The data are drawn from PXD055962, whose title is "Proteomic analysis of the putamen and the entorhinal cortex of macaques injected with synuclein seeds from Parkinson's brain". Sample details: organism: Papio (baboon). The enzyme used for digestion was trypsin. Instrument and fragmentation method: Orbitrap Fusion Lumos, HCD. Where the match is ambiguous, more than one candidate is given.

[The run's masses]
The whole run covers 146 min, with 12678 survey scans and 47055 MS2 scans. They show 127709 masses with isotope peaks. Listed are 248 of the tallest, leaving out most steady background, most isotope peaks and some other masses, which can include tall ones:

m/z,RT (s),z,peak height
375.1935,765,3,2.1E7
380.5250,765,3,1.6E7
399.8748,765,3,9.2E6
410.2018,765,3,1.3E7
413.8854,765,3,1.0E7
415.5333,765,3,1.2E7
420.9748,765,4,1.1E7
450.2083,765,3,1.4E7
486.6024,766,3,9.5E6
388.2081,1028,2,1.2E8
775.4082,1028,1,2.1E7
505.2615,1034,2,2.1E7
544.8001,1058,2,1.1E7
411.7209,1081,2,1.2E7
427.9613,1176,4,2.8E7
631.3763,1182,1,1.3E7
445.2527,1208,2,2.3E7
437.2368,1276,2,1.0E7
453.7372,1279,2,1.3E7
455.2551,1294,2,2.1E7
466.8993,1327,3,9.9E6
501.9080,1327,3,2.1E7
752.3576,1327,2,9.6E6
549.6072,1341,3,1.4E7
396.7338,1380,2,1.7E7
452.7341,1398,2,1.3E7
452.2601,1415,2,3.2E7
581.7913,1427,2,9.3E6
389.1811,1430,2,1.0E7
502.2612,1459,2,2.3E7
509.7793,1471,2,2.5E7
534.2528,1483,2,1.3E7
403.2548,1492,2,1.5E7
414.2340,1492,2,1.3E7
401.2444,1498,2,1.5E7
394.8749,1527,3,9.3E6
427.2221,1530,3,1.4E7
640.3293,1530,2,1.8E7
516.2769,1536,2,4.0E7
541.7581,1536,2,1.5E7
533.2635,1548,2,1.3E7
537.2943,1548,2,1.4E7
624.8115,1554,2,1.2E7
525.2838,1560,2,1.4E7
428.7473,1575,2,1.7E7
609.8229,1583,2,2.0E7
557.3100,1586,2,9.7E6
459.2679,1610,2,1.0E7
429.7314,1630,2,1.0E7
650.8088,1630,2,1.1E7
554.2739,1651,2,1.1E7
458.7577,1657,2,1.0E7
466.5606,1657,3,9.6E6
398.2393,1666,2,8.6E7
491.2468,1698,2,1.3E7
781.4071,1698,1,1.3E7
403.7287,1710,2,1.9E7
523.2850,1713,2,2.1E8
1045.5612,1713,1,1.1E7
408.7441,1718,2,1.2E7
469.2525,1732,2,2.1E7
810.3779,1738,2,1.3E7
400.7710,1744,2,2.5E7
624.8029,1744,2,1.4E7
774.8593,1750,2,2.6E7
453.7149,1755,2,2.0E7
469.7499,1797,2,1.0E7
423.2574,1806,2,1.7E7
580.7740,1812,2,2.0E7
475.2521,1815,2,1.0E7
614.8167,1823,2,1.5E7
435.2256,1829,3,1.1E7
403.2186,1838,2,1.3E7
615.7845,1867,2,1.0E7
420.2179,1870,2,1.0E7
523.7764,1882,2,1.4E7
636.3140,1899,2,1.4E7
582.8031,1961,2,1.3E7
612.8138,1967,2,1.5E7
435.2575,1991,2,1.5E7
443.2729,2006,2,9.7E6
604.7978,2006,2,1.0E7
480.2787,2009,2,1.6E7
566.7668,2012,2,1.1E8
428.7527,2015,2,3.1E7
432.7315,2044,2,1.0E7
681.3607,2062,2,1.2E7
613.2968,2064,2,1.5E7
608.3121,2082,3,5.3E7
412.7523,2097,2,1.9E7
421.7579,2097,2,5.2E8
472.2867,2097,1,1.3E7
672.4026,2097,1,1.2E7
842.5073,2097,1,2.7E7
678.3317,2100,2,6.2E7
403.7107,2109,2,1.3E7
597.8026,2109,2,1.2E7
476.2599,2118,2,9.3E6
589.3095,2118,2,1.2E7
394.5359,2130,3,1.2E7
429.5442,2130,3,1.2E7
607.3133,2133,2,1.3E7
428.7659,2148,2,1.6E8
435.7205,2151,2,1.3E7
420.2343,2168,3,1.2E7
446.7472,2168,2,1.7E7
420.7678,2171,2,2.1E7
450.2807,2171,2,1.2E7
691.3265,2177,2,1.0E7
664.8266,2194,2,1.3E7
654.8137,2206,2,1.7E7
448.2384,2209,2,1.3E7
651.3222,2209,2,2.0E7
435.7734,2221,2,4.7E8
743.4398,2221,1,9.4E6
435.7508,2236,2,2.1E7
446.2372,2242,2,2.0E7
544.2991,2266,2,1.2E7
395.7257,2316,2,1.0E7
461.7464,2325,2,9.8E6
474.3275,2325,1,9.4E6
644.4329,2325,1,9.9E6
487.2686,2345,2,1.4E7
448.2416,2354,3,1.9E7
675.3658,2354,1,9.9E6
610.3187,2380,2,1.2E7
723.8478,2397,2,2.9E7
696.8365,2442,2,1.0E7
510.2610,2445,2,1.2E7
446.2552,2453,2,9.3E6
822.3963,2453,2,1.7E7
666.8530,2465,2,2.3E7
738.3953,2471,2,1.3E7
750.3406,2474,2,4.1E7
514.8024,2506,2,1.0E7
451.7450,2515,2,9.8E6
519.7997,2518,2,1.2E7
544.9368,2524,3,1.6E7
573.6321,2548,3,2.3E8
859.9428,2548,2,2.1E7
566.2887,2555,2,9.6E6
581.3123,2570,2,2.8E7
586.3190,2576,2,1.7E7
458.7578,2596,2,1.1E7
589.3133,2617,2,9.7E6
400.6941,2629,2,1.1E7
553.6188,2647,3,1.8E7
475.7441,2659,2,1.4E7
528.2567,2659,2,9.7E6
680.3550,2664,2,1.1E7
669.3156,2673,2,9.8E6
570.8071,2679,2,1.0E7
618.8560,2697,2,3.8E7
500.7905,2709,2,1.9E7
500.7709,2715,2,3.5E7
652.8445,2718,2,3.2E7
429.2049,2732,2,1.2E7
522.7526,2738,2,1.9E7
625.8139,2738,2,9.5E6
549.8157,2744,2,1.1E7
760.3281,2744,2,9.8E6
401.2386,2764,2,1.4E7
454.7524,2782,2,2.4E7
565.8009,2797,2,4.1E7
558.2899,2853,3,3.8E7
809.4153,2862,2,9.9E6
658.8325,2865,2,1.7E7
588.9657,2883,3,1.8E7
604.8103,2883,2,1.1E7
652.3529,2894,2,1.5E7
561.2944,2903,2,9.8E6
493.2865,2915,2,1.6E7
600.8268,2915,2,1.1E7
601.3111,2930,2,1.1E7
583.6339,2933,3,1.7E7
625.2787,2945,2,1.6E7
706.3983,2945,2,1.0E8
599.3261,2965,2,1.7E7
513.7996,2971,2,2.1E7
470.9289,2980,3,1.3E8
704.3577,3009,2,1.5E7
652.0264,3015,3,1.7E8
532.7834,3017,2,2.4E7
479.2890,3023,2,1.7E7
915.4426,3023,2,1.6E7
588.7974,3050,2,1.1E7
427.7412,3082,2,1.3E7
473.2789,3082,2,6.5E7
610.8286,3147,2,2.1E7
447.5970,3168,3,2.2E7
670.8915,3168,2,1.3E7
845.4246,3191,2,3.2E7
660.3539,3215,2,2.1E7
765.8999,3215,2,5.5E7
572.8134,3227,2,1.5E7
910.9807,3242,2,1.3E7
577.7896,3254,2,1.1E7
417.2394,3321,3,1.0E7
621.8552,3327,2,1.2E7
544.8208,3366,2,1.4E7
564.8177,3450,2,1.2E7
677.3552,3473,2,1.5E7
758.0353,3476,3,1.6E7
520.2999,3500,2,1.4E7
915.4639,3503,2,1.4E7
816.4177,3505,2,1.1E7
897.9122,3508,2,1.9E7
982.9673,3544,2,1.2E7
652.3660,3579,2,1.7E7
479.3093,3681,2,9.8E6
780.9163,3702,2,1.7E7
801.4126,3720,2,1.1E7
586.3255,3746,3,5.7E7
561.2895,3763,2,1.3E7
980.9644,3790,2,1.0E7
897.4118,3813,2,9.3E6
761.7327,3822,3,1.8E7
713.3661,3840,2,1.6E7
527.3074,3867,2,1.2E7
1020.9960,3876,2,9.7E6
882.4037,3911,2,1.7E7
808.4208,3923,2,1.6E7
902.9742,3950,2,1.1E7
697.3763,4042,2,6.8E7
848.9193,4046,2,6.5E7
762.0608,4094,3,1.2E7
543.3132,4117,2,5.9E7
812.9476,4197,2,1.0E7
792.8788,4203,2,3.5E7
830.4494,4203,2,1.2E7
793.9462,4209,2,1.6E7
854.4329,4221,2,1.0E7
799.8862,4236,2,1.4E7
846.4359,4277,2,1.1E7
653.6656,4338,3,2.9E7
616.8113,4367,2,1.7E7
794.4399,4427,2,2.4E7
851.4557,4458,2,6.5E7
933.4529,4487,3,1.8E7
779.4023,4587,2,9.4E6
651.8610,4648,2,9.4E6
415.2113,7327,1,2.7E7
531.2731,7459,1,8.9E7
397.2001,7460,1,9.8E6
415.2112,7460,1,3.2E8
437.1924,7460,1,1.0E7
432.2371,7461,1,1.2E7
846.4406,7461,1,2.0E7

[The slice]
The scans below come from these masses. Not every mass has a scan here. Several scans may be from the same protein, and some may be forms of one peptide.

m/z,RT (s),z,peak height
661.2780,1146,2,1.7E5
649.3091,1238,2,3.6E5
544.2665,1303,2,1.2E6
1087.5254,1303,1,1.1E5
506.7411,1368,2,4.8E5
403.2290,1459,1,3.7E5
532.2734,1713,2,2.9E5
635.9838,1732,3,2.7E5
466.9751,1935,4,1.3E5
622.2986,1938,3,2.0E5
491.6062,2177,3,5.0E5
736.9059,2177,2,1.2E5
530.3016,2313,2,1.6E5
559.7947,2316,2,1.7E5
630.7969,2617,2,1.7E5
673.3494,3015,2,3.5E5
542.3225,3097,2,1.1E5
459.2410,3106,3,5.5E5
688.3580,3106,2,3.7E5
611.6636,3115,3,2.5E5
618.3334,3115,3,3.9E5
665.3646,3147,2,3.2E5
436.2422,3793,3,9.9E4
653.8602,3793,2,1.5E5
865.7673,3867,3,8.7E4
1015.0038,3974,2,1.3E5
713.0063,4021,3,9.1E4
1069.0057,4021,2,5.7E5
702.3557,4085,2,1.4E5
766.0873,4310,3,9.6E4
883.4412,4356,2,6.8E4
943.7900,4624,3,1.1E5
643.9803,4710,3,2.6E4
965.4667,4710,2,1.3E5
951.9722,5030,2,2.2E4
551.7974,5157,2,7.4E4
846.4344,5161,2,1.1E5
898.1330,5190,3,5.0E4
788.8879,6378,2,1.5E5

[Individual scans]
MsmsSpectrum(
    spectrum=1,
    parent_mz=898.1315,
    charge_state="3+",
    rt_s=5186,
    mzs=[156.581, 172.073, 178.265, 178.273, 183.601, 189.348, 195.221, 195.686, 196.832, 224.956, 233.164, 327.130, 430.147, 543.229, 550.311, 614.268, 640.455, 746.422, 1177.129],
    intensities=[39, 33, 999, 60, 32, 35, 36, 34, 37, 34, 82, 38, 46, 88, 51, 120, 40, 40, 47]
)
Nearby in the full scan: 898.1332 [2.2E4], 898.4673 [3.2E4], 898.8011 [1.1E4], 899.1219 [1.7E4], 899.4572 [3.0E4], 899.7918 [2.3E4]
Proposed peptide: unassigned

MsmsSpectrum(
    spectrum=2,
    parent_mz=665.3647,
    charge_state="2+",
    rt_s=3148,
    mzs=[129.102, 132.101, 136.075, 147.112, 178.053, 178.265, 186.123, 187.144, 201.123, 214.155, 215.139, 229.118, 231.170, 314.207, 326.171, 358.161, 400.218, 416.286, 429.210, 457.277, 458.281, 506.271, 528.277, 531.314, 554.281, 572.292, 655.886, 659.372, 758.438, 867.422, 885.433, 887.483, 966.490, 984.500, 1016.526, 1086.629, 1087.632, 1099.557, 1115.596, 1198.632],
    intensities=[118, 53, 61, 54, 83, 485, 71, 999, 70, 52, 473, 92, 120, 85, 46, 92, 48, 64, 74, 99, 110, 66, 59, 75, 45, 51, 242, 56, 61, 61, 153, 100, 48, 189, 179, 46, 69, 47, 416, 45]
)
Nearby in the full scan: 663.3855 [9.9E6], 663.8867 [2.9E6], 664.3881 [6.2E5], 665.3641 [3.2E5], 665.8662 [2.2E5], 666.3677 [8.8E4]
Proposed peptide: TIVEEVQDGKVI - 99%
Identified fragments: 132.10 -> y1 | 186.12 -> GK internal | 187.14 -> a2 | 201.12 -> VE-CO internal | 215.14 -> b2 | 229.12 -> VE internal | 231.17 -> y2 | 314.21 -> b3 | 358.16 -> VEE internal | 400.22 -> DGKV internal | 416.29 -> y4 | 429.21 -> QDGK internal | 531.31 -> y5 | 554.28 -> b5-H2O | 572.29 -> b5 | 659.37 -> y6 | 758.44 -> y7 | 887.48 -> y8 | 1016.53 -> y9 | 1099.56 -> b10 | 1115.60 -> y10 | 1198.63 -> b11

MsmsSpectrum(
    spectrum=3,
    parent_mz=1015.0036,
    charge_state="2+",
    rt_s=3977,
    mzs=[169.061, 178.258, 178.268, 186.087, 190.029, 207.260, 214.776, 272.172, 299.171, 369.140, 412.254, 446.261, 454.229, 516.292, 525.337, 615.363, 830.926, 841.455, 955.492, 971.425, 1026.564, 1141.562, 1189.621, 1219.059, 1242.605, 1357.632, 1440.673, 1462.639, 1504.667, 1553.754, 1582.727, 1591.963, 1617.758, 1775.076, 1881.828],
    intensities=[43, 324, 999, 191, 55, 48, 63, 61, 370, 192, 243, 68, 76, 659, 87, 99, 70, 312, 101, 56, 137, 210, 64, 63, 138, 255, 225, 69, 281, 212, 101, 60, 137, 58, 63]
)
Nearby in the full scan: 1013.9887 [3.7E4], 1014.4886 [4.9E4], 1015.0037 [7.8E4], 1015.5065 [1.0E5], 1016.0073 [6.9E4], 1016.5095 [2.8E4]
Proposed peptide: ANILIM[Oxidation]DTGENPEVPFPR - 99%
Identified fragments: 169.06 -> b2-NH3 | 186.09 -> b2 | 272.17 -> y2 | 299.17 -> b3 | 412.25 -> b4 | 516.29 -> y4 | 525.34 -> b5 | 615.36 -> y5 | 841.46 -> y7 | 955.49 -> y8 | 1141.56 -> y10 | 1242.61 -> y11 | 1357.63 -> y12 | 1440.67 -> y13-CH4SO | 1504.67 -> y13 | 1553.75 -> y14-CH4SO | 1617.76 -> y14

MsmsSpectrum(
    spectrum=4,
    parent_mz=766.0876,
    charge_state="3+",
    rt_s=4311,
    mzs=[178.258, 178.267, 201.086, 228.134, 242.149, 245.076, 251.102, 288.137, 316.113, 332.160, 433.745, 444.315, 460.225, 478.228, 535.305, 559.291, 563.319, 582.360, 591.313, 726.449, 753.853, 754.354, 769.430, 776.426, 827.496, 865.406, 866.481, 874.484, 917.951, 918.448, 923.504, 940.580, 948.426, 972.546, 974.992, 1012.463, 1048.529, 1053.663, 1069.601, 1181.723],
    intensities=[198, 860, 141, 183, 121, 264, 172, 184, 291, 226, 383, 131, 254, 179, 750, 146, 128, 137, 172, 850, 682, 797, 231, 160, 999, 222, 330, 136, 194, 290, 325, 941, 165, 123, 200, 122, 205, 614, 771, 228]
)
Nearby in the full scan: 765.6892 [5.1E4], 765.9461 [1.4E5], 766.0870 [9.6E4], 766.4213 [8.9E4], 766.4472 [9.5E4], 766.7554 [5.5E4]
Proposed peptide: GVVGPGPAAIAALGGGGAGPPLVGGGGGR - 60%; other - 40%
Identified fragments: 433.75 -> y10²⁺ | 460.23 -> y6 | 559.29 -> y7 | 769.43 -> y9 | 866.48 -> y10 | 923.50 -> y11
Looks chimeric with: YSVQLLTPANLLAK/2 at m/z 765.95, with 251.10 -> b2 | 444.32 -> y4 | 478.23 -> b4 | 591.31 -> b5 | 726.45 -> y7 | 827.50 -> y8 | 940.58 -> y9 | 1053.66 -> y10 | 1181.72 -> y11

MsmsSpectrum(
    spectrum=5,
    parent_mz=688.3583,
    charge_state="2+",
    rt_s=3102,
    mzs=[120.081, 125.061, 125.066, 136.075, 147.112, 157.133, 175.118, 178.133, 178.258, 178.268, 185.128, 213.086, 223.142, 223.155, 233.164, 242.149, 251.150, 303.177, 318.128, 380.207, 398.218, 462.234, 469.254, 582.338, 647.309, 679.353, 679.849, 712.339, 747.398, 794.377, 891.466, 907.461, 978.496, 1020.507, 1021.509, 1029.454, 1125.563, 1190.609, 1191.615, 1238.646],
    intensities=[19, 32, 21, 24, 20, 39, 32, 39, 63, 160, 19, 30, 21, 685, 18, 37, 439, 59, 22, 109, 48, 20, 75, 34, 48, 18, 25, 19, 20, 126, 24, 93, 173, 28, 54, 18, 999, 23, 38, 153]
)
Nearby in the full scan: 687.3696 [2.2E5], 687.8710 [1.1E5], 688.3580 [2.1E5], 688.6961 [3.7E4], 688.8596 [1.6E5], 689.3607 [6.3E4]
Proposed peptide: HIFALFNTEQR - 99%
Identified fragments: 120.08 -> immonium F | 157.13 -> AL-CO internal | 175.12 -> y1 | 185.13 -> AL internal | 223.16 -> a2 | 251.15 -> b2 | 303.18 -> y2 | 380.21 -> b3-H2O | 398.22 -> b3 | 469.25 -> b4 | 582.34 -> b5 | 647.31 -> y5 | 679.35 -> p-H2O²⁺ | 679.85 -> p-NH3²⁺ | 794.38 -> y6 | 907.46 -> y7 | 978.50 -> y8 | 1125.56 -> y9 | 1238.65 -> y10

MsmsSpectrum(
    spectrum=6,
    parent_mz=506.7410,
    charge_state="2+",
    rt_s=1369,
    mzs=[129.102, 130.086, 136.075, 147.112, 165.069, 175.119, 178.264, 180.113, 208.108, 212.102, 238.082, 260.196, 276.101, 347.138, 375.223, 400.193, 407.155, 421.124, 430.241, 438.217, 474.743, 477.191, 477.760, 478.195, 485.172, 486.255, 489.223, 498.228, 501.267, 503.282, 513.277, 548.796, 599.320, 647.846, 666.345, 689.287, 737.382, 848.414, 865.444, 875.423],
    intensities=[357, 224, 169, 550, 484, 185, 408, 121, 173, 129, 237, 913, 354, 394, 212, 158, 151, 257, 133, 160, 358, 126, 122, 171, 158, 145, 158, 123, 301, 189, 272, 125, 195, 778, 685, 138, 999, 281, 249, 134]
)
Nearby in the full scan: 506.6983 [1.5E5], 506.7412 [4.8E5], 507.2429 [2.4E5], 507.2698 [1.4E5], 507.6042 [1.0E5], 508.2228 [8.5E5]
Proposed peptide: M[Oxidation]QAYQDIK - 99%
Identified fragments: 129.10 -> y1-H2O | 130.09 -> y1-NH3 | 136.08 -> immonium Y | 147.11 -> y1 | 212.10 -> b2-CH4SO | 260.20 -> y2 | 276.10 -> b2 | 347.14 -> b3 | 375.22 -> y3 | 407.16 -> YQD internal | 474.74 -> p-CH4SO²⁺ | 478.20 -> AYQD internal | 486.26 -> y4-NH3 | 498.23 -> p-NH3²⁺ | 503.28 -> y4 | 666.35 -> y5 | 689.29 -> b6-CH4SO | 737.38 -> y6 | 848.41 -> y7-NH3 | 865.44 -> y7

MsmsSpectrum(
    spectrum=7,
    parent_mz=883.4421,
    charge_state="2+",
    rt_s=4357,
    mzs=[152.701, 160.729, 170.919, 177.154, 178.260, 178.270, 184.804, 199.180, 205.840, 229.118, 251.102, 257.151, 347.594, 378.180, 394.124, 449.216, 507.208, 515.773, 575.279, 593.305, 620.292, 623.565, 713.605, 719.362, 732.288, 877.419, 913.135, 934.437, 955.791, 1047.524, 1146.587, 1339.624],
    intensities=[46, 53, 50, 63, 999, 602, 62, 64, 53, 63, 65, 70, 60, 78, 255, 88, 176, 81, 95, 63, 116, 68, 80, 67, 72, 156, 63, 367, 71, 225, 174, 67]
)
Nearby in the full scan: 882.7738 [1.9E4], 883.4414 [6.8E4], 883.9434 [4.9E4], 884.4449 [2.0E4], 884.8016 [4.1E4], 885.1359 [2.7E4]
Proposed peptide: DYDLLVIGGGSGGLAC[Carbamidomethyl]AK - 90%
Identified fragments: 251.10 -> a2 | 378.18 -> y3 | 394.12 -> b3 | 449.22 -> y4 | 507.21 -> b4 | 620.29 -> b5 | 719.36 -> b6 | 877.42 -> y10 | 934.44 -> y11 | 1047.52 -> y12 | 1146.59 -> y13

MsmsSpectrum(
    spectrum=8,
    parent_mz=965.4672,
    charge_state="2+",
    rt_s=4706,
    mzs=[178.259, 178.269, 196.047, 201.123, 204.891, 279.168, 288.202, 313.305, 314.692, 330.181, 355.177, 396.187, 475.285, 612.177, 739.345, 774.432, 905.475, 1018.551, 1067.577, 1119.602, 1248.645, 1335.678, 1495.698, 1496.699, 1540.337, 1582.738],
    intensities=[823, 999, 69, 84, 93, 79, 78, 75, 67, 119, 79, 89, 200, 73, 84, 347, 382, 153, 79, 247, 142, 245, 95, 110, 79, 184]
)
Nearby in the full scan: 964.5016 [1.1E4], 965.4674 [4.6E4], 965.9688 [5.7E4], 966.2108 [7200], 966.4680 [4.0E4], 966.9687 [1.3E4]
Proposed peptide: FSLSC[Carbamidomethyl]SETLMGELGSIAK - 99%
Identified fragments: 201.12 -> y2-NH3 | 330.18 -> b3-H2O | 475.29 -> y5 | 739.35 -> y14-H2O²⁺ | 774.43 -> y8 | 905.48 -> y9 | 1018.55 -> y10 | 1119.60 -> y11 | 1248.65 -> y12 | 1335.68 -> y13 | 1495.70 -> y14 | 1496.70 -> y14 13C | 1582.74 -> y15

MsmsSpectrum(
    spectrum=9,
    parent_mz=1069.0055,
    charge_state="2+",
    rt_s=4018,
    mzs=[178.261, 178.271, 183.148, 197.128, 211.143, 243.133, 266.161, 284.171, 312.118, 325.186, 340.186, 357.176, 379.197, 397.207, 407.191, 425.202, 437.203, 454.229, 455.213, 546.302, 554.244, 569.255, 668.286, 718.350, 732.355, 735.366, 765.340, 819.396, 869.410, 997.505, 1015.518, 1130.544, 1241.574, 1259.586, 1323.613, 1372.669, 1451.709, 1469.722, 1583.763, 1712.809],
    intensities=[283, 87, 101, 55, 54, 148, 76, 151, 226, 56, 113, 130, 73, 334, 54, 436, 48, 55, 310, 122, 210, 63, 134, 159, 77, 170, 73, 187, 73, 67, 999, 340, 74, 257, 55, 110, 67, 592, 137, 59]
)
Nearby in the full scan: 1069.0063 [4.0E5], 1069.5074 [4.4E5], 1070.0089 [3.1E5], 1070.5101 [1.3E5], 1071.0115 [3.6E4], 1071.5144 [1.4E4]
Proposed peptide: [Gln->pyro-Glu]-QAEIENPLEDPVTGDYVHK - 99%
Identified fragments: 183.15 -> PL-CO internal | 197.13 -> PV internal | 211.14 -> PL internal | 243.13 -> EI internal | 266.16 -> y2-H2O | 284.17 -> y2 | 312.12 -> b3 | 325.19 -> NPL internal | 340.19 -> PLE internal | 357.18 -> IEN internal | 397.21 -> a4 | 407.19 -> b4-H2O | 425.20 -> b4 | 454.23 -> IENP internal | 455.21 -> PLED internal | 546.30 -> y4 | 554.24 -> b5 | 668.29 -> b6 | 718.35 -> y6 | 735.37 -> y13²⁺ | 765.34 -> b7 | 819.40 -> y7 | 997.51 -> y9-H2O | 1015.52 -> y9 | 1130.54 -> y10 | 1241.57 -> y11-H2O | 1259.59 -> y11 | 1372.67 -> y12 | 1451.71 -> y13-H2O | 1469.72 -> y13 | 1583.76 -> y14 | 1712.81 -> y15

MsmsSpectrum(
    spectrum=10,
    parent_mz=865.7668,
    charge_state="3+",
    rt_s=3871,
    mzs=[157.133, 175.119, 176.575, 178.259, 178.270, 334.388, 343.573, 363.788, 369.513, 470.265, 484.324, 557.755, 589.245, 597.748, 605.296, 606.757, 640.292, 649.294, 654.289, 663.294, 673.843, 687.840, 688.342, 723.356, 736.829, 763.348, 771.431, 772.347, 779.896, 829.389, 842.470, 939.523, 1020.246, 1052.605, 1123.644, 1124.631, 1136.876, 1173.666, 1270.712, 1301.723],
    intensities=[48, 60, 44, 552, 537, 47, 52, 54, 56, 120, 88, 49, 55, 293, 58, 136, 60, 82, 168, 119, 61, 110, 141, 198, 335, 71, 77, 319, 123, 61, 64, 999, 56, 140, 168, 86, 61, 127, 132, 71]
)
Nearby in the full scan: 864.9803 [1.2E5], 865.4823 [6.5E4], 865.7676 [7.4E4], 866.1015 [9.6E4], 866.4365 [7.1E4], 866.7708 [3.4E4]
Proposed peptide: RRGSSGSVDET[Phospho]LFALPAASEPVIR - 25%; RRGS[Phospho]SGSVDETLFALPAASEPVIR - 20%; RRGSS[Phospho]GSVDETLFALPAASEPVIR - 20%; RRGSSGS[Phospho]VDETLFALPAASEPVIR - 15%; other - 20%
Positional isomers that this scan does not fully resolve.
Identified fragments for the first candidate: 175.12 -> y1 | 470.27 -> y9²⁺ | 484.32 -> y4 | 597.75 -> b11-H2O²⁺ | 606.76 -> b11²⁺ | 654.29 -> b12-H2O²⁺ | 663.29 -> b12²⁺ | 687.84 -> b13-H3PO4²⁺ | 688.34 -> b7 | 723.36 -> b14-H3PO4²⁺ | 736.83 -> b13²⁺ | 763.35 -> b14-H2O²⁺ | 771.43 -> y7 | 772.35 -> b14²⁺ | 779.90 -> b15-H3PO4²⁺ | 842.47 -> y8 | 939.52 -> y9 | 1052.61 -> y10 | 1123.64 -> y11 | 1270.71 -> y12

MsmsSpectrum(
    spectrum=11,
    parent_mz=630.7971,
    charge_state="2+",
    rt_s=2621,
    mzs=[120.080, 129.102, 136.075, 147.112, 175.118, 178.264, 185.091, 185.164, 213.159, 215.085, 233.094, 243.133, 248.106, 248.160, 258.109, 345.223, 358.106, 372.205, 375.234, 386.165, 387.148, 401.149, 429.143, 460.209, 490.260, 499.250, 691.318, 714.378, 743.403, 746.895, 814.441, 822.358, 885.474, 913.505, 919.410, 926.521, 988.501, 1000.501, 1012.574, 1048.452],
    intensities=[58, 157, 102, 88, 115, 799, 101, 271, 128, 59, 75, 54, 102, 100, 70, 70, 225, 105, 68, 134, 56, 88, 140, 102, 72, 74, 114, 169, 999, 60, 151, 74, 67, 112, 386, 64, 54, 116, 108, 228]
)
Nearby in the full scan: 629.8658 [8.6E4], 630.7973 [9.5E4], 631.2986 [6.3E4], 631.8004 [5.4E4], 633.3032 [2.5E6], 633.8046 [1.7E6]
Proposed peptide: EMDAAPGVDLSR - 99%
Identified fragments: 175.12 -> y1 | 233.09 -> a2 | 258.11 -> DAA internal | 358.11 -> b3-H2O | 372.21 -> y7²⁺ | 375.23 -> y3 | 429.14 -> b4-H2O | 490.26 -> y4 | 743.40 -> y7 | 814.44 -> y8 | 885.47 -> y9 | 1000.50 -> y10

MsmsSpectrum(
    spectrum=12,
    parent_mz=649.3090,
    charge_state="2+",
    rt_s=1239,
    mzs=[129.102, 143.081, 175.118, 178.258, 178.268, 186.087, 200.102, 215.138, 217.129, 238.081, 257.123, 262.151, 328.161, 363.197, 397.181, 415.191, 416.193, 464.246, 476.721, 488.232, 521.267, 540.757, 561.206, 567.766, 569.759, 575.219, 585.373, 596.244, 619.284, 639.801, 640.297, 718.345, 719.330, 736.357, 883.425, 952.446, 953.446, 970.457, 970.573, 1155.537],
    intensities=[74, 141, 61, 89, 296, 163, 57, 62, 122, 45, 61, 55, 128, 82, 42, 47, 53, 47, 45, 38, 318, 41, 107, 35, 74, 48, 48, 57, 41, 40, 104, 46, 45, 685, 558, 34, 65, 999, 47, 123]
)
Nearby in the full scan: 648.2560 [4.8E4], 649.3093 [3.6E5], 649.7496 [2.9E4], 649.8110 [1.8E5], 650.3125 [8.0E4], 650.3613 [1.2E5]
Proposed peptide: AAGQSFSQGTTSR - 99%
Identified fragments: 143.08 -> b2 | 175.12 -> y1 | 186.09 -> GQ internal | 200.10 -> b3 | 257.12 -> AGQ internal | 262.15 -> y2 | 328.16 -> b4 | 363.20 -> y3 | 397.18 -> b5-H2O | 415.19 -> b5 | 464.25 -> y4 | 521.27 -> y5 | 540.76 -> y10-H2O²⁺ | 569.76 -> y11-NH3²⁺ | 640.30 -> p-H2O²⁺ | 718.35 -> y7-H2O | 719.33 -> y7-NH3 | 736.36 -> y7 | 883.43 -> y8 | 952.45 -> y9-H2O | 970.46 -> y9 | 1155.54 -> y11

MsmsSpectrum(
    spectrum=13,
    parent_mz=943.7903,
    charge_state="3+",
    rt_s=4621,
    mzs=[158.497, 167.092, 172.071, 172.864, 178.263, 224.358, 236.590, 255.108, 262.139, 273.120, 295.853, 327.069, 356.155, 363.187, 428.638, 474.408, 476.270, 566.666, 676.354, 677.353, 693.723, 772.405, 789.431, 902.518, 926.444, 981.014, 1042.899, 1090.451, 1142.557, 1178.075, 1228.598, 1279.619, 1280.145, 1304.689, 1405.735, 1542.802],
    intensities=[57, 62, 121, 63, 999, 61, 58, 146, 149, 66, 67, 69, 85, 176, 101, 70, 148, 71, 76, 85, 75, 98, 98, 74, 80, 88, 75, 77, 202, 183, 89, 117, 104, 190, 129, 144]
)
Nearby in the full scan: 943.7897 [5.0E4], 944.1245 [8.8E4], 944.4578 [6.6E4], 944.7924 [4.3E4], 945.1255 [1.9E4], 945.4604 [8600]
Proposed peptide: NGTTTAC[Carbamidomethyl]YFGTLHTDSSLLLAEITDK - 99%
Identified fragments: 172.07 -> b2 | 255.11 -> b3-H2O | 262.14 -> y2 | 273.12 -> b3 | 356.16 -> b4-H2O | 363.19 -> y3 | 476.27 -> y4 | 676.35 -> y6 | 772.41 -> y7-NH3 | 789.43 -> y7 | 902.52 -> y8 | 981.01 -> y18²⁺ | 1142.56 -> y20²⁺ | 1178.08 -> y21²⁺ | 1228.60 -> y22²⁺ | 1304.69 -> y12 | 1405.74 -> y13 | 1542.80 -> y14

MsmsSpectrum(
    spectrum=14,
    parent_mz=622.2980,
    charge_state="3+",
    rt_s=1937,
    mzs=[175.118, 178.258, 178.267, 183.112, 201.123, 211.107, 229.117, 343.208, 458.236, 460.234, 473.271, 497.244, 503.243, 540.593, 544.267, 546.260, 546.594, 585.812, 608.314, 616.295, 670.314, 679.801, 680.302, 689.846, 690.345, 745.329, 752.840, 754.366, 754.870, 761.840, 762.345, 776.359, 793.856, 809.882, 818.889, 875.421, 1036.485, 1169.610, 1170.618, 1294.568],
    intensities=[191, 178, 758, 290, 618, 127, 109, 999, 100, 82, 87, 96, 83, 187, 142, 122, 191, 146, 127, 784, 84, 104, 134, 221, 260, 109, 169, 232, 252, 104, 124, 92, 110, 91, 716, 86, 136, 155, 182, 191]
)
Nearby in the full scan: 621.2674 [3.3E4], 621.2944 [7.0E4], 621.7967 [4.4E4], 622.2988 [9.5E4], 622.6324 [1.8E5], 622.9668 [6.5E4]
Proposed peptide: EVEEYKNFRPDDPAR - 99%
Identified fragments: 175.12 -> y1 | 201.12 -> a2 | 211.11 -> b2-H2O | 229.12 -> b2 | 343.21 -> y3 | 458.24 -> y4 | 503.24 -> y12³⁺ | 544.27 -> y9²⁺ | 546.26 -> y13³⁺ | 546.59 -> y13³⁺ 13C | 608.31 -> y10²⁺ | 616.30 -> p-H2O³⁺ | 670.31 -> y6 | 689.85 -> y11²⁺ | 690.35 -> y11²⁺ 13C | 752.84 -> b12-H2O²⁺ | 754.37 -> y12²⁺ | 754.87 -> y12²⁺ 13C | 761.84 -> b12²⁺ | 762.35 -> b12²⁺ 13C | 809.88 -> y13-H2O²⁺ | 818.89 -> y13²⁺

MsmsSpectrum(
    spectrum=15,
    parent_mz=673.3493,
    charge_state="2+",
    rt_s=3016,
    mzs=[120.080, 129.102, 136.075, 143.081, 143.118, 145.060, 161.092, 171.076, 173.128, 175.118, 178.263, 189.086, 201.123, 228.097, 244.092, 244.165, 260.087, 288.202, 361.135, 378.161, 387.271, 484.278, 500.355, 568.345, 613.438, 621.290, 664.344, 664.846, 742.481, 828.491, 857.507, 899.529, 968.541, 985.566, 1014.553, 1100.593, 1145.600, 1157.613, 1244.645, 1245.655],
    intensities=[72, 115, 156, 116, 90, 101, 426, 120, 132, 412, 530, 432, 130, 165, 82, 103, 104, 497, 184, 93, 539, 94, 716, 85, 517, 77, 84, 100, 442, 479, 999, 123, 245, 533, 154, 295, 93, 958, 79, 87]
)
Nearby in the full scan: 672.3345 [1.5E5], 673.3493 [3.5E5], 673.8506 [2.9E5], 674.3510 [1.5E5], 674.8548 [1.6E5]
Proposed peptide: TSGN[Deamidated]QDEILVIR - 99%
Identified fragments: 145.06 -> SG internal | 161.09 -> a2 | 171.08 -> b2-H2O | 175.12 -> y1 | 189.09 -> b2 | 228.10 -> b3-H2O | 244.09 -> N[Deamidated]Q internal | 260.09 -> SGN[Deamidated] internal | 288.20 -> y2 | 361.14 -> b4 | 387.27 -> y3 | 484.28 -> y8-H2O²⁺ | 500.36 -> y4 | 613.44 -> y5 | 664.34 -> p-H2O²⁺ | 664.85 -> p-H2O²⁺ 13C | 742.48 -> y6 | 857.51 -> y7 | 968.54 -> y8-NH3 | 985.57 -> y8 | 1100.59 -> y9 | 1157.61 -> y10 | 1244.65 -> y11 | 1245.66 -> y11 13C

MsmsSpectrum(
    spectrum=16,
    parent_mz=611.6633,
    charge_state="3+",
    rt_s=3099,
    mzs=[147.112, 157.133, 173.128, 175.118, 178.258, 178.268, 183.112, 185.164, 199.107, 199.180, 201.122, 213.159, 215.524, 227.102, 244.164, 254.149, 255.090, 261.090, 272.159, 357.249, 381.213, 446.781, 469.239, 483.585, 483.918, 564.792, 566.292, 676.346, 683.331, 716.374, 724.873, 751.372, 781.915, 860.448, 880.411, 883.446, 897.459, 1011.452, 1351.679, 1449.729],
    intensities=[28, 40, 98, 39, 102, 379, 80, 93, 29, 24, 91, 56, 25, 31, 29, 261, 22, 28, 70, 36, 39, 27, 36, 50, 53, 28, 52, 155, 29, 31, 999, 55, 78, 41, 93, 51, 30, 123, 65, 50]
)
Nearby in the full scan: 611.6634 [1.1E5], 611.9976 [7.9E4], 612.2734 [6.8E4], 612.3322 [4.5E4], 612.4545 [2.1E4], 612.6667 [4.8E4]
Proposed peptide: LSALPPEGGKPYLESFK - 99%
Identified fragments: 147.11 -> y1 | 173.13 -> a2 | 183.11 -> b2-H2O | 199.11 -> PE-CO internal | 201.12 -> b2 | 227.10 -> PE internal | 244.16 -> a3 | 254.15 -> b3-H2O | 272.16 -> b3 | 381.21 -> y3 | 469.24 -> PEGGK internal | 566.29 -> PPEGGK internal | 676.35 -> y12²⁺ | 724.87 -> y13²⁺ | 860.45 -> y16²⁺ | 883.45 -> y7 | 1351.68 -> y12

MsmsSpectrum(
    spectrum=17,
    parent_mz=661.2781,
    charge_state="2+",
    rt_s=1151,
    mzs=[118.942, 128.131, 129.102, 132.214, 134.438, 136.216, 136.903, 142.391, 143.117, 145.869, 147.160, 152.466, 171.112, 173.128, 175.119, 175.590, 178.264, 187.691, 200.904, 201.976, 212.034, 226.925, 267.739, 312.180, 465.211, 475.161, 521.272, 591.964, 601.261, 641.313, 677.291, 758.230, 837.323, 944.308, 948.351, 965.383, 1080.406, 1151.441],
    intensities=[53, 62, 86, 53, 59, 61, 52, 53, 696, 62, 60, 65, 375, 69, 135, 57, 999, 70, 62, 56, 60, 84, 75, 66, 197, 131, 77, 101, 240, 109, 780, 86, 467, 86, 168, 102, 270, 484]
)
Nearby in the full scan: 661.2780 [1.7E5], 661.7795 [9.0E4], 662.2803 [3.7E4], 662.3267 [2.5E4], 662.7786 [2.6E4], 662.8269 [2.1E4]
Proposed peptide: AVADQC[Carbamidomethyl]PDSAC[Carbamidomethyl]K - 99%
Identified fragments: 129.10 -> y1-H2O | 143.12 -> a2 | 171.11 -> b2 | 465.21 -> y4 | 475.16 -> ADQC[Carbamidomethyl] internal | 677.29 -> y6 | 837.32 -> y7 | 948.35 -> y8-NH3 | 965.38 -> y8 | 1080.41 -> y9 | 1151.44 -> y10

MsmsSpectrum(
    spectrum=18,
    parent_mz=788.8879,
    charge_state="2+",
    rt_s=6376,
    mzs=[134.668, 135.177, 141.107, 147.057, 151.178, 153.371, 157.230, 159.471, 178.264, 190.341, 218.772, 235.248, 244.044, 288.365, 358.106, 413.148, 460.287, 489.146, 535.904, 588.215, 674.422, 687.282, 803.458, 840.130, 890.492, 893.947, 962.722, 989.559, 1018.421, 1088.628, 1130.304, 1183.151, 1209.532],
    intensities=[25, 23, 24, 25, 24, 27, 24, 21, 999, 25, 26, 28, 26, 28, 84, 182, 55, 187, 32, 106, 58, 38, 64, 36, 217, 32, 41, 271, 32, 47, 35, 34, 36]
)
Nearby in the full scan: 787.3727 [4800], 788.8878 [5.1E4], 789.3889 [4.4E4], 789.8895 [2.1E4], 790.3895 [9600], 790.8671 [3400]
Proposed peptide: C[Pyro-carbamidomethyl]VDMVVSELTATIR - 70%; other - 30%
Identified fragments: 358.11 -> b3 | 460.29 -> y4 | 489.15 -> b4 | 588.22 -> b5 | 674.42 -> y6 | 687.28 -> b6 | 803.46 -> y7 | 890.49 -> y8 | 989.56 -> y9 | 1088.63 -> y10

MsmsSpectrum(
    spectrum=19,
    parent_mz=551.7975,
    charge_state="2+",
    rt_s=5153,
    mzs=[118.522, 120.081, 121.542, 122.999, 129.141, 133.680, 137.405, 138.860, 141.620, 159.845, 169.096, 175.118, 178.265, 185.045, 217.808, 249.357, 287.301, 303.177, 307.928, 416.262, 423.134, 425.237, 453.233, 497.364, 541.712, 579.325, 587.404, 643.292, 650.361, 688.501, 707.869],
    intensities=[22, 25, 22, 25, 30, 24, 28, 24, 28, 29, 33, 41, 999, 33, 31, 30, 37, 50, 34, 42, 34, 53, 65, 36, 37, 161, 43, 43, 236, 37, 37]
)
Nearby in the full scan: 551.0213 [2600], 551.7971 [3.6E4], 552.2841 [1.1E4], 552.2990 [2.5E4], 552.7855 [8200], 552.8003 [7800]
Proposed peptide: [Gln->pyro-Glu]-QDLLAYLQR - 99%
Identified fragments: 175.12 -> y1 | 303.18 -> y2 | 416.26 -> y3 | 425.24 -> a4 | 453.23 -> b4 | 579.33 -> y4 | 650.36 -> y5

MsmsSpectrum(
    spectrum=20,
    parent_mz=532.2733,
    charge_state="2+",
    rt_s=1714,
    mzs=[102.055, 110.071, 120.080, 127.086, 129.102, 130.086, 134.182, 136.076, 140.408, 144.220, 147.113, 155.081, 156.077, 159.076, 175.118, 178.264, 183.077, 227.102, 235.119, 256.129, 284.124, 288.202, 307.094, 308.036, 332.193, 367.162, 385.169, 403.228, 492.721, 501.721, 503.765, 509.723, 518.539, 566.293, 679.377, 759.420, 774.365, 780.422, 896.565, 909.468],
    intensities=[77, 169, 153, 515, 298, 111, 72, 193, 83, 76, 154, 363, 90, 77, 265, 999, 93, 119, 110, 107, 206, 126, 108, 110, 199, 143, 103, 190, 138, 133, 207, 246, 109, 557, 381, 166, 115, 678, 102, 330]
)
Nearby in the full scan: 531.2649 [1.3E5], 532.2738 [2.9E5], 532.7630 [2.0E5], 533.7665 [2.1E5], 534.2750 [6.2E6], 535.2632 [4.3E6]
Proposed peptide: GPETLYAGQK - 99%
Identified fragments: 102.06 -> immonium E | 127.09 -> a2 | 129.10 -> y1-H2O | 130.09 -> y1-NH3 | 136.08 -> immonium Y | 147.11 -> y1 | 155.08 -> b2 | 227.10 -> PE internal | 256.13 -> a3 | 284.12 -> b3 | 332.19 -> y3 | 367.16 -> b4-H2O | 385.17 -> b4 | 403.23 -> y4 | 503.77 -> y9²⁺ | 566.29 -> y5 | 679.38 -> y6 | 780.42 -> y7 | 909.47 -> y8

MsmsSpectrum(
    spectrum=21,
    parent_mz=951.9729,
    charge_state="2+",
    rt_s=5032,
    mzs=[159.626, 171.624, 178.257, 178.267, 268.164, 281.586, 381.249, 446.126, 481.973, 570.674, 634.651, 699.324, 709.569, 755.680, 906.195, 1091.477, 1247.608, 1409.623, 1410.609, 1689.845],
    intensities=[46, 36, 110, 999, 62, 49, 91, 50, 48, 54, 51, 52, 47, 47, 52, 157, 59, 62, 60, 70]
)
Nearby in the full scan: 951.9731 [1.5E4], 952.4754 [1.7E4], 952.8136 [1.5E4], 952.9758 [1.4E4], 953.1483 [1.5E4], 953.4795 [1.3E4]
Proposed peptide: LPGLLGNFPGPFEEEMR - 90%
Identified fragments: 268.16 -> b3 | 381.25 -> b4 | 1091.48 -> y9 | 1409.62 -> y12

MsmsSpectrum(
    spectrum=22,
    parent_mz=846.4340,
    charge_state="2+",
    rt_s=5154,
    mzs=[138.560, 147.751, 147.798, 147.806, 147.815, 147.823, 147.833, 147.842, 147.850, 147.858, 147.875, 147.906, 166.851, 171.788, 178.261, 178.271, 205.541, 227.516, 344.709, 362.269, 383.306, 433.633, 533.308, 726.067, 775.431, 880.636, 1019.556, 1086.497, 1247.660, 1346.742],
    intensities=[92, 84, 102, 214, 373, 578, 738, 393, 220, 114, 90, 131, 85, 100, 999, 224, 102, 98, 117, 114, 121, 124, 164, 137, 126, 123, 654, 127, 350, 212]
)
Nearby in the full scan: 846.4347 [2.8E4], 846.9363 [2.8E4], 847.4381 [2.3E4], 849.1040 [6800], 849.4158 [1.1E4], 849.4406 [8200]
Proposed peptide: SGSNVDLPFLEWVTK - 90%
Identified fragments: 533.31 -> y4 | 775.43 -> y6 | 1019.56 -> y8 | 1247.66 -> y10 | 1346.74 -> y11

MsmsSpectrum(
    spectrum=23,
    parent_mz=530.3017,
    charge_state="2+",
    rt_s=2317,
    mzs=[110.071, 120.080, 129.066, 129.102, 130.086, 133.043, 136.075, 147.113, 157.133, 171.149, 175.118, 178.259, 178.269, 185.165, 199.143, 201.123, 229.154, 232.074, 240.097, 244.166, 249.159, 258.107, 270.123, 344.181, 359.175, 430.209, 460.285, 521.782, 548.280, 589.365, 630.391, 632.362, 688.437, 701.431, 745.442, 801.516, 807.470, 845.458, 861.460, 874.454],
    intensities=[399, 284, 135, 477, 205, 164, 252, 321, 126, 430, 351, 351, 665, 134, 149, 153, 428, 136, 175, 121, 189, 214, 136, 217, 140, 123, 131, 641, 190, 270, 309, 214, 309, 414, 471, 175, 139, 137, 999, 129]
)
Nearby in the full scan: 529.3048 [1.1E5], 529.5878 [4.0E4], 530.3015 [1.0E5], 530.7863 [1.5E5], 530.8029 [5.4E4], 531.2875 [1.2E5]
Proposed peptide: VVC[Carbamidomethyl]AVATALR - 99%
Identified fragments: 133.04 -> immonium C(cam) | 171.15 -> a2 | 175.12 -> y1 | 199.14 -> b2 | 359.18 -> b3 | 430.21 -> b4 | 460.29 -> y4 | 521.78 -> p-NH3²⁺ | 630.39 -> y6 | 701.43 -> y7 | 861.46 -> y8

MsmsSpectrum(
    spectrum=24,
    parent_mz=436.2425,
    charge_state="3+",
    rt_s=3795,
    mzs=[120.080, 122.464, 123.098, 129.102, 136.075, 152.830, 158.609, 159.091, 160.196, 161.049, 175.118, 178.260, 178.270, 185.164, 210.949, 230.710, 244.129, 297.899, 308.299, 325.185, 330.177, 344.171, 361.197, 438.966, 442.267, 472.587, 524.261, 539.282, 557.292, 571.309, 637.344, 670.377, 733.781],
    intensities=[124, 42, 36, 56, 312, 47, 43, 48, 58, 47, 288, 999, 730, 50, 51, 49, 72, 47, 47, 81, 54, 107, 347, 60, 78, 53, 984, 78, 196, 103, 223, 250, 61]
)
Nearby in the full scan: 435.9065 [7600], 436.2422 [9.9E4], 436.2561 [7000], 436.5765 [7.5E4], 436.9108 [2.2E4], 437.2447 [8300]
Proposed peptide: DKVVDLLYWR - 99%
Identified fragments: 136.08 -> immonium Y | 159.09 -> immonium W | 175.12 -> y1 | 244.13 -> b2 | 325.19 -> b3-H2O | 344.17 -> y2-NH3 | 361.20 -> y2 | 442.27 -> b4 | 524.26 -> y3 | 539.28 -> b5-H2O | 557.29 -> b5 | 637.34 -> y4 | 670.38 -> b6

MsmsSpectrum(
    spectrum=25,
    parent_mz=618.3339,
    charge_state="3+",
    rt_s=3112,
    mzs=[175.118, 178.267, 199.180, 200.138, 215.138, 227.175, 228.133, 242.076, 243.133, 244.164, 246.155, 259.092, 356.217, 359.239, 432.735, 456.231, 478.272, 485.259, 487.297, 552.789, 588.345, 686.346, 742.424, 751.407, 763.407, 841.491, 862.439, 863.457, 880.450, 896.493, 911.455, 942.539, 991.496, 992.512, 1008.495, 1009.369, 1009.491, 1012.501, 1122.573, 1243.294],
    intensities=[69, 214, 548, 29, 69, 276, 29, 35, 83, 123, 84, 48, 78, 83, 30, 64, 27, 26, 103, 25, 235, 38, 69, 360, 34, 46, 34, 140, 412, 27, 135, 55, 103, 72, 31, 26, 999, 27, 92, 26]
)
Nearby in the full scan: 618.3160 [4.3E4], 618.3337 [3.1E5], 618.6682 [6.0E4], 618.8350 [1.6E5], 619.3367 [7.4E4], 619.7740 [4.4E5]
Proposed peptide: FLREPVVTPQDLEGPR - 90%
Identified fragments: 175.12 -> y1 | 456.23 -> y8²⁺ | 686.35 -> y6 | 742.42 -> b6 | 841.49 -> b7 | 911.46 -> y8 | 942.54 -> b8 | 1012.50 -> y9

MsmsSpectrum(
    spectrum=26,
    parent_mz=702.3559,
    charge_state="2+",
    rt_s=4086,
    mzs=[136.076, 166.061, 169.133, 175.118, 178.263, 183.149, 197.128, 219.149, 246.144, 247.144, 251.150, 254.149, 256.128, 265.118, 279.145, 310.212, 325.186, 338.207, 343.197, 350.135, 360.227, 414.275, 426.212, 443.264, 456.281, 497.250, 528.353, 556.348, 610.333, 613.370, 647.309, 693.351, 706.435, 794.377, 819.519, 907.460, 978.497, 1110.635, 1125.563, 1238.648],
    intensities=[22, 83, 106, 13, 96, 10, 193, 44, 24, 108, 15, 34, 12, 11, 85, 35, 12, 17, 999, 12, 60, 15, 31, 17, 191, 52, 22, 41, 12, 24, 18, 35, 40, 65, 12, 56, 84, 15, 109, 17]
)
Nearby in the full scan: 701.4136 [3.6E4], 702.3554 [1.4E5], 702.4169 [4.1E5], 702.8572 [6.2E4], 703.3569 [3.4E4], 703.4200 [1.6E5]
Compared with scan 5, the neutral mass is about 28.00 Da heavier. The peaks in common include scan 5's y1, y5, y6, y7, y8, y9 and y10. Shifted by that mass: that scan's b2 to 279.15, b3 to 426.21, b4 to 497.25, b5 to 610.33.
Proposed peptide: [Formyl]-HIFALFNTEQR - 90%
Identified fragments: 166.06 -> b1 | 175.12 -> y1 | 251.15 -> a2 | 279.15 -> b2 | 426.21 -> b3 | 497.25 -> b4 | 610.33 -> b5 | 647.31 -> y5 | 693.35 -> p-H2O²⁺ | 794.38 -> y6 | 907.46 -> y7 | 978.50 -> y8 | 1125.56 -> y9 | 1238.65 -> y10

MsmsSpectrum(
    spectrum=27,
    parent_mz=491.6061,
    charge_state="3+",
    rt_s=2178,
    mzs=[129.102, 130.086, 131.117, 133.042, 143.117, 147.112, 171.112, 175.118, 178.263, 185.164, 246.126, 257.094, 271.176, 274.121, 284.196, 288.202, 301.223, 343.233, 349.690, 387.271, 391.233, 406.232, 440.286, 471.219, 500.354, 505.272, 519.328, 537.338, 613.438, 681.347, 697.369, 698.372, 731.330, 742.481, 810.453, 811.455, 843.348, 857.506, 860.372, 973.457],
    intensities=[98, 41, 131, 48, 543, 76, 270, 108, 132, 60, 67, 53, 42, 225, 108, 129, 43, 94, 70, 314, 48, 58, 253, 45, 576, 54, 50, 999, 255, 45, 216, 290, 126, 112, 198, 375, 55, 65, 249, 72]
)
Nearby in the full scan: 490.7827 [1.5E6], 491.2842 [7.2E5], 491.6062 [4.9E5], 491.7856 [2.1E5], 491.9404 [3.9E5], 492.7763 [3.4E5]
Relative to scan 15, the neutral mass is about 127.11 Da heavier. Shared peaks include that scan's y1, y2, y3, y4, y5, y6 and y7.
Proposed peptide: KTSGNQDEILVIR - 99%
Identified fragments: 175.12 -> y1 | 271.18 -> y2-NH3 | 288.20 -> y2 | 387.27 -> y3 | 471.22 -> b5-NH3 | 500.35 -> y4 | 613.44 -> y5 | 731.33 -> b7 | 742.48 -> y6 | 843.35 -> b8-NH3 | 857.51 -> y7 | 860.37 -> b8 | 973.46 -> b9
Looks chimeric with: AVLC[Carbamidomethyl]PPPVK/2 at m/z 490.78, with 147.11 -> y1 | 171.11 -> b2 | 284.20 -> b3 | 343.23 -> y3 | 440.29 -> y4 | 537.34 -> y5 | 697.37 -> y6 | 810.45 -> y7

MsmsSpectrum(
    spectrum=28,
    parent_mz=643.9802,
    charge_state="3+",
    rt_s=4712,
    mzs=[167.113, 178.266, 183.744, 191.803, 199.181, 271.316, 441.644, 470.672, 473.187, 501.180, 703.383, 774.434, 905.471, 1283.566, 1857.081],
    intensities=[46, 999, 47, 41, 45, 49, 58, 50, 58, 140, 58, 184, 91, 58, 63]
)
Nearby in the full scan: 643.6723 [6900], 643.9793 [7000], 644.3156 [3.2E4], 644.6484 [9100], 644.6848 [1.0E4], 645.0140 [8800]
Proposed peptide: FSLSC[Carbamidomethyl]SETLMGELGSIAK - 60%; other - 40%
Identified fragments: 774.43 -> y8 | 905.47 -> y9

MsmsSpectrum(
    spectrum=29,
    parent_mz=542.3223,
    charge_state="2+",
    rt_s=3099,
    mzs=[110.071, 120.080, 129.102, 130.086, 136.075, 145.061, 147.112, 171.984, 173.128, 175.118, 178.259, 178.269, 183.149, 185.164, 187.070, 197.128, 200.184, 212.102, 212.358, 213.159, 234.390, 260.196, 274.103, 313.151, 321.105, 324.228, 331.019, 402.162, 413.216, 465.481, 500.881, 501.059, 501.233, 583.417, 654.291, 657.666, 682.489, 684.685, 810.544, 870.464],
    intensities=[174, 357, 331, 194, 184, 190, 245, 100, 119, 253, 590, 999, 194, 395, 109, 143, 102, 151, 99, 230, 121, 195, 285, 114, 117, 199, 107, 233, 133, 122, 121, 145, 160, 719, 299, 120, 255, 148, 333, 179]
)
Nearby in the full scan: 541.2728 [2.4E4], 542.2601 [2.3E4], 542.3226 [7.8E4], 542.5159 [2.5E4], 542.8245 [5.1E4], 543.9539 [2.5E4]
Proposed peptide: SGEQVPLLLK - 99%
Identified fragments: 129.10 -> y1-H2O | 130.09 -> y1-NH3 | 145.06 -> b2 | 147.11 -> y1 | 260.20 -> y2 | 274.10 -> b3 | 324.23 -> PLL internal | 402.16 -> b4 | 501.23 -> b5 | 583.42 -> y5 | 682.49 -> y6 | 810.54 -> y7

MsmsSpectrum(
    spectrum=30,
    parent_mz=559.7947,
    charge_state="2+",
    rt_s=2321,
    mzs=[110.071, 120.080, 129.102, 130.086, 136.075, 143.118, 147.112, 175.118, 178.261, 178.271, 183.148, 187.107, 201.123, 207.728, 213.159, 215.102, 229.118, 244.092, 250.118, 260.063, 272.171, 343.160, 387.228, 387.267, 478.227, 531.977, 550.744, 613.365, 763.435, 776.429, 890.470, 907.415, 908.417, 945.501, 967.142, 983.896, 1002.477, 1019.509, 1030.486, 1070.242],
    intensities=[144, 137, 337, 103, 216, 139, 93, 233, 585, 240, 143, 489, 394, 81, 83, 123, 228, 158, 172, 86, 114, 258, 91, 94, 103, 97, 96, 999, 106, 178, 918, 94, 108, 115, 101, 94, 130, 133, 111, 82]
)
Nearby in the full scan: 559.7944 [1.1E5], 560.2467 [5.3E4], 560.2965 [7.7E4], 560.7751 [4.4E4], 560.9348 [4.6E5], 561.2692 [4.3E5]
Proposed peptide: VENYPEVIR - 99%
Identified fragments: 136.08 -> immonium Y | 175.12 -> y1 | 201.12 -> a2 | 213.16 -> VI internal | 229.12 -> b2 | 244.09 -> EN internal | 343.16 -> b3 | 387.27 -> y3 | 613.37 -> y5 | 776.43 -> y6 | 890.47 -> y7 | 1002.48 -> y8-NH3 | 1019.51 -> y8

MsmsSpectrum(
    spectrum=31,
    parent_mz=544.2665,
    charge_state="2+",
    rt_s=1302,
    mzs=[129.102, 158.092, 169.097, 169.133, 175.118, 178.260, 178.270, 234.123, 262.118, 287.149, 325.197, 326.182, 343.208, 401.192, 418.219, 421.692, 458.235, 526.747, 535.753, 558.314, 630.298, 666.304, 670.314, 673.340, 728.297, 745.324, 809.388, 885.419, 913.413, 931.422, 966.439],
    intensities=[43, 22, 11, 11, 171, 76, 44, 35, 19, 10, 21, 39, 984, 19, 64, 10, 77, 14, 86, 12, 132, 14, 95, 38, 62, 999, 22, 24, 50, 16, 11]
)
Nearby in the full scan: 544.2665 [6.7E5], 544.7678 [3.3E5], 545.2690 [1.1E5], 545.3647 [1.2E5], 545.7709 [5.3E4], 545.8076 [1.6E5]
Against scan 14, this peptide measures about 777.35 Da lighter. Shared peaks include that scan's y1, y3, y4 and y6.
Proposed peptide: NFRPDDPAR - 99%
Identified fragments: 158.09 -> y1-NH3 | 169.10 -> PA internal | 175.12 -> y1 | 234.12 -> a2 | 262.12 -> b2 | 325.20 -> y3-H2O | 326.18 -> y3-NH3 | 343.21 -> y3 | 401.19 -> b3-NH3 | 418.22 -> b3 | 421.69 -> b7²⁺ | 458.24 -> y4 | 535.75 -> p-NH3²⁺ | 630.30 -> b5 | 670.31 -> y6 | 728.30 -> b6-NH3 | 745.32 -> b6 | 809.39 -> y7-NH3 | 885.42 -> a8 | 913.41 -> b8

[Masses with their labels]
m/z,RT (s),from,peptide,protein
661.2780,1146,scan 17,AVADQC[Carbamidomethyl]PDSAC[Carbamidomethyl]K,CTNNA2
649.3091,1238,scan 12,AAGQSFSQGTTSR,CTNND2
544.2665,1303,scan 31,NFRPDDPAR,DNM1
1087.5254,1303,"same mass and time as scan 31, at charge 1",NFRPDDPAR,DNM1
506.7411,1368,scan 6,M[Oxidation]QAYQDIK,GPM6B
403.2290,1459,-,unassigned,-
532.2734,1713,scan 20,GPETLYAGQK,NRXN3
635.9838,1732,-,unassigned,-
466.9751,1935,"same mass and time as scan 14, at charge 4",EVEEYKNFRPDDPAR,DNM1
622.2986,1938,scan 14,EVEEYKNFRPDDPAR,DNM1
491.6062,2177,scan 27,KTSGNQDEILVIR,DNM1
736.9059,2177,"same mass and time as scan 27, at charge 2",KTSGNQDEILVIR,DNM1
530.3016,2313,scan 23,VVC[Carbamidomethyl]AVATALR,CTNND2
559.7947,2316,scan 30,VENYPEVIR,XPO7
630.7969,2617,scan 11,EMDAAPGVDLSR,"KRT16 of Homo sapiens (or a close relative), a contaminant"
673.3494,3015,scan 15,TSGN[Deamidated]QDEILVIR,DNM1
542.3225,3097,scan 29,SGEQVPLLLK,VPS16
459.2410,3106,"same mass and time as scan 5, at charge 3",HIFALFNTEQR,DNM1
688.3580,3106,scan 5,HIFALFNTEQR,DNM1
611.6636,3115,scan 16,LSALPPEGGKPYLESFK,RTN4
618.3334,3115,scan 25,FLREPVVTPQDLEGPR,MAP1S
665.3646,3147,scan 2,TIVEEVQDGKVI,KRT17 (or a close relative)
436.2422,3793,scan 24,DKVVDLLYWR,a variant or close relative of RTN4
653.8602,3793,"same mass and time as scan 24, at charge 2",DKVVDLLYWR,a variant or close relative of RTN4
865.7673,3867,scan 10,RRGSSGSVDET[Phospho]LFALPAASEPVIR (site uncertain),RTN4
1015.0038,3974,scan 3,ANILIM[Oxidation]DTGENPEVPFPR,ATP6V0A1
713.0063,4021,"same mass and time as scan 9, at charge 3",[Gln->pyro-Glu]-QAEIENPLEDPVTGDYVHK,ATP6V0A1
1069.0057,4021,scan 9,[Gln->pyro-Glu]-QAEIENPLEDPVTGDYVHK,ATP6V0A1
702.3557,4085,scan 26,[Formyl]-HIFALFNTEQR,DNM1
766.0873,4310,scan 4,GVVGPGPAAIAALGGGGAGPPLVGGGGGR (uncertain),"OSBP, if the peptide is right"
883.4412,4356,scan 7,DYDLLVIGGGSGGLAC[Carbamidomethyl]AK,TXNRD2
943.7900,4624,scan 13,NGTTTAC[Carbamidomethyl]YFGTLHTDSSLLLAEITDK,GDA
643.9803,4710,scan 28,FSLSC[Carbamidomethyl]SETLMGELGSIAK (uncertain),"GDA, if the peptide is right"
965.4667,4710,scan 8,FSLSC[Carbamidomethyl]SETLMGELGSIAK,GDA
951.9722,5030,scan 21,LPGLLGNFPGPFEEEMR,ASAH1
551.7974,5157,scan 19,[Gln->pyro-Glu]-QDLLAYLQR,CTNNA2
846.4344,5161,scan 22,SGSNVDLPFLEWVTK,GDA
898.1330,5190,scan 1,unassigned,-
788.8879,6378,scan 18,C[Pyro-carbamidomethyl]VDMVVSELTATIR (uncertain),"DNM1, if the peptide is right"

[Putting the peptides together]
- Scans 3 and 9: 2 peptides of V-type proton ATPase subunit a (ATP6V0A1, A0A096P5T1, Papio anubis). These scans cover residues 75-92 and 199-217 of its 837 residues.
- Scans 5, 14, 15, 26, 27 and 31: 5 peptides of Dynamin-1 (DNM1, A0A096P0L7, Papio anubis). These scans cover residues 310-324, 510-522 and 584-594 of its 864 residues. Scan 18 may belong here too.
- Scans 8, 13 and 22: 3 peptides of Guanine deaminase (GDA, A0A096P1R9, Papio anubis). These scans cover residues 91-105, 134-159 and 214-231 of its 472 residues. Scan 28 may belong here too.
- Scans 10, 16 and 24: 3 peptides of Reticulon (RTN4, A0A096N0R3, Papio anubis) or of its close relatives.
- Scans 12 and 23: 2 peptides of Catenin delta 2 (CTNND2, A0A096NEE3, Papio anubis). These scans cover residues 197-209 and 934-943 of its 1251 residues.
- Scans 17 and 19: 2 peptides of Catenin alpha-2 (CTNNA2, A0A2I3M703, Papio anubis). These scans cover residues 761-781 of its 953 residues.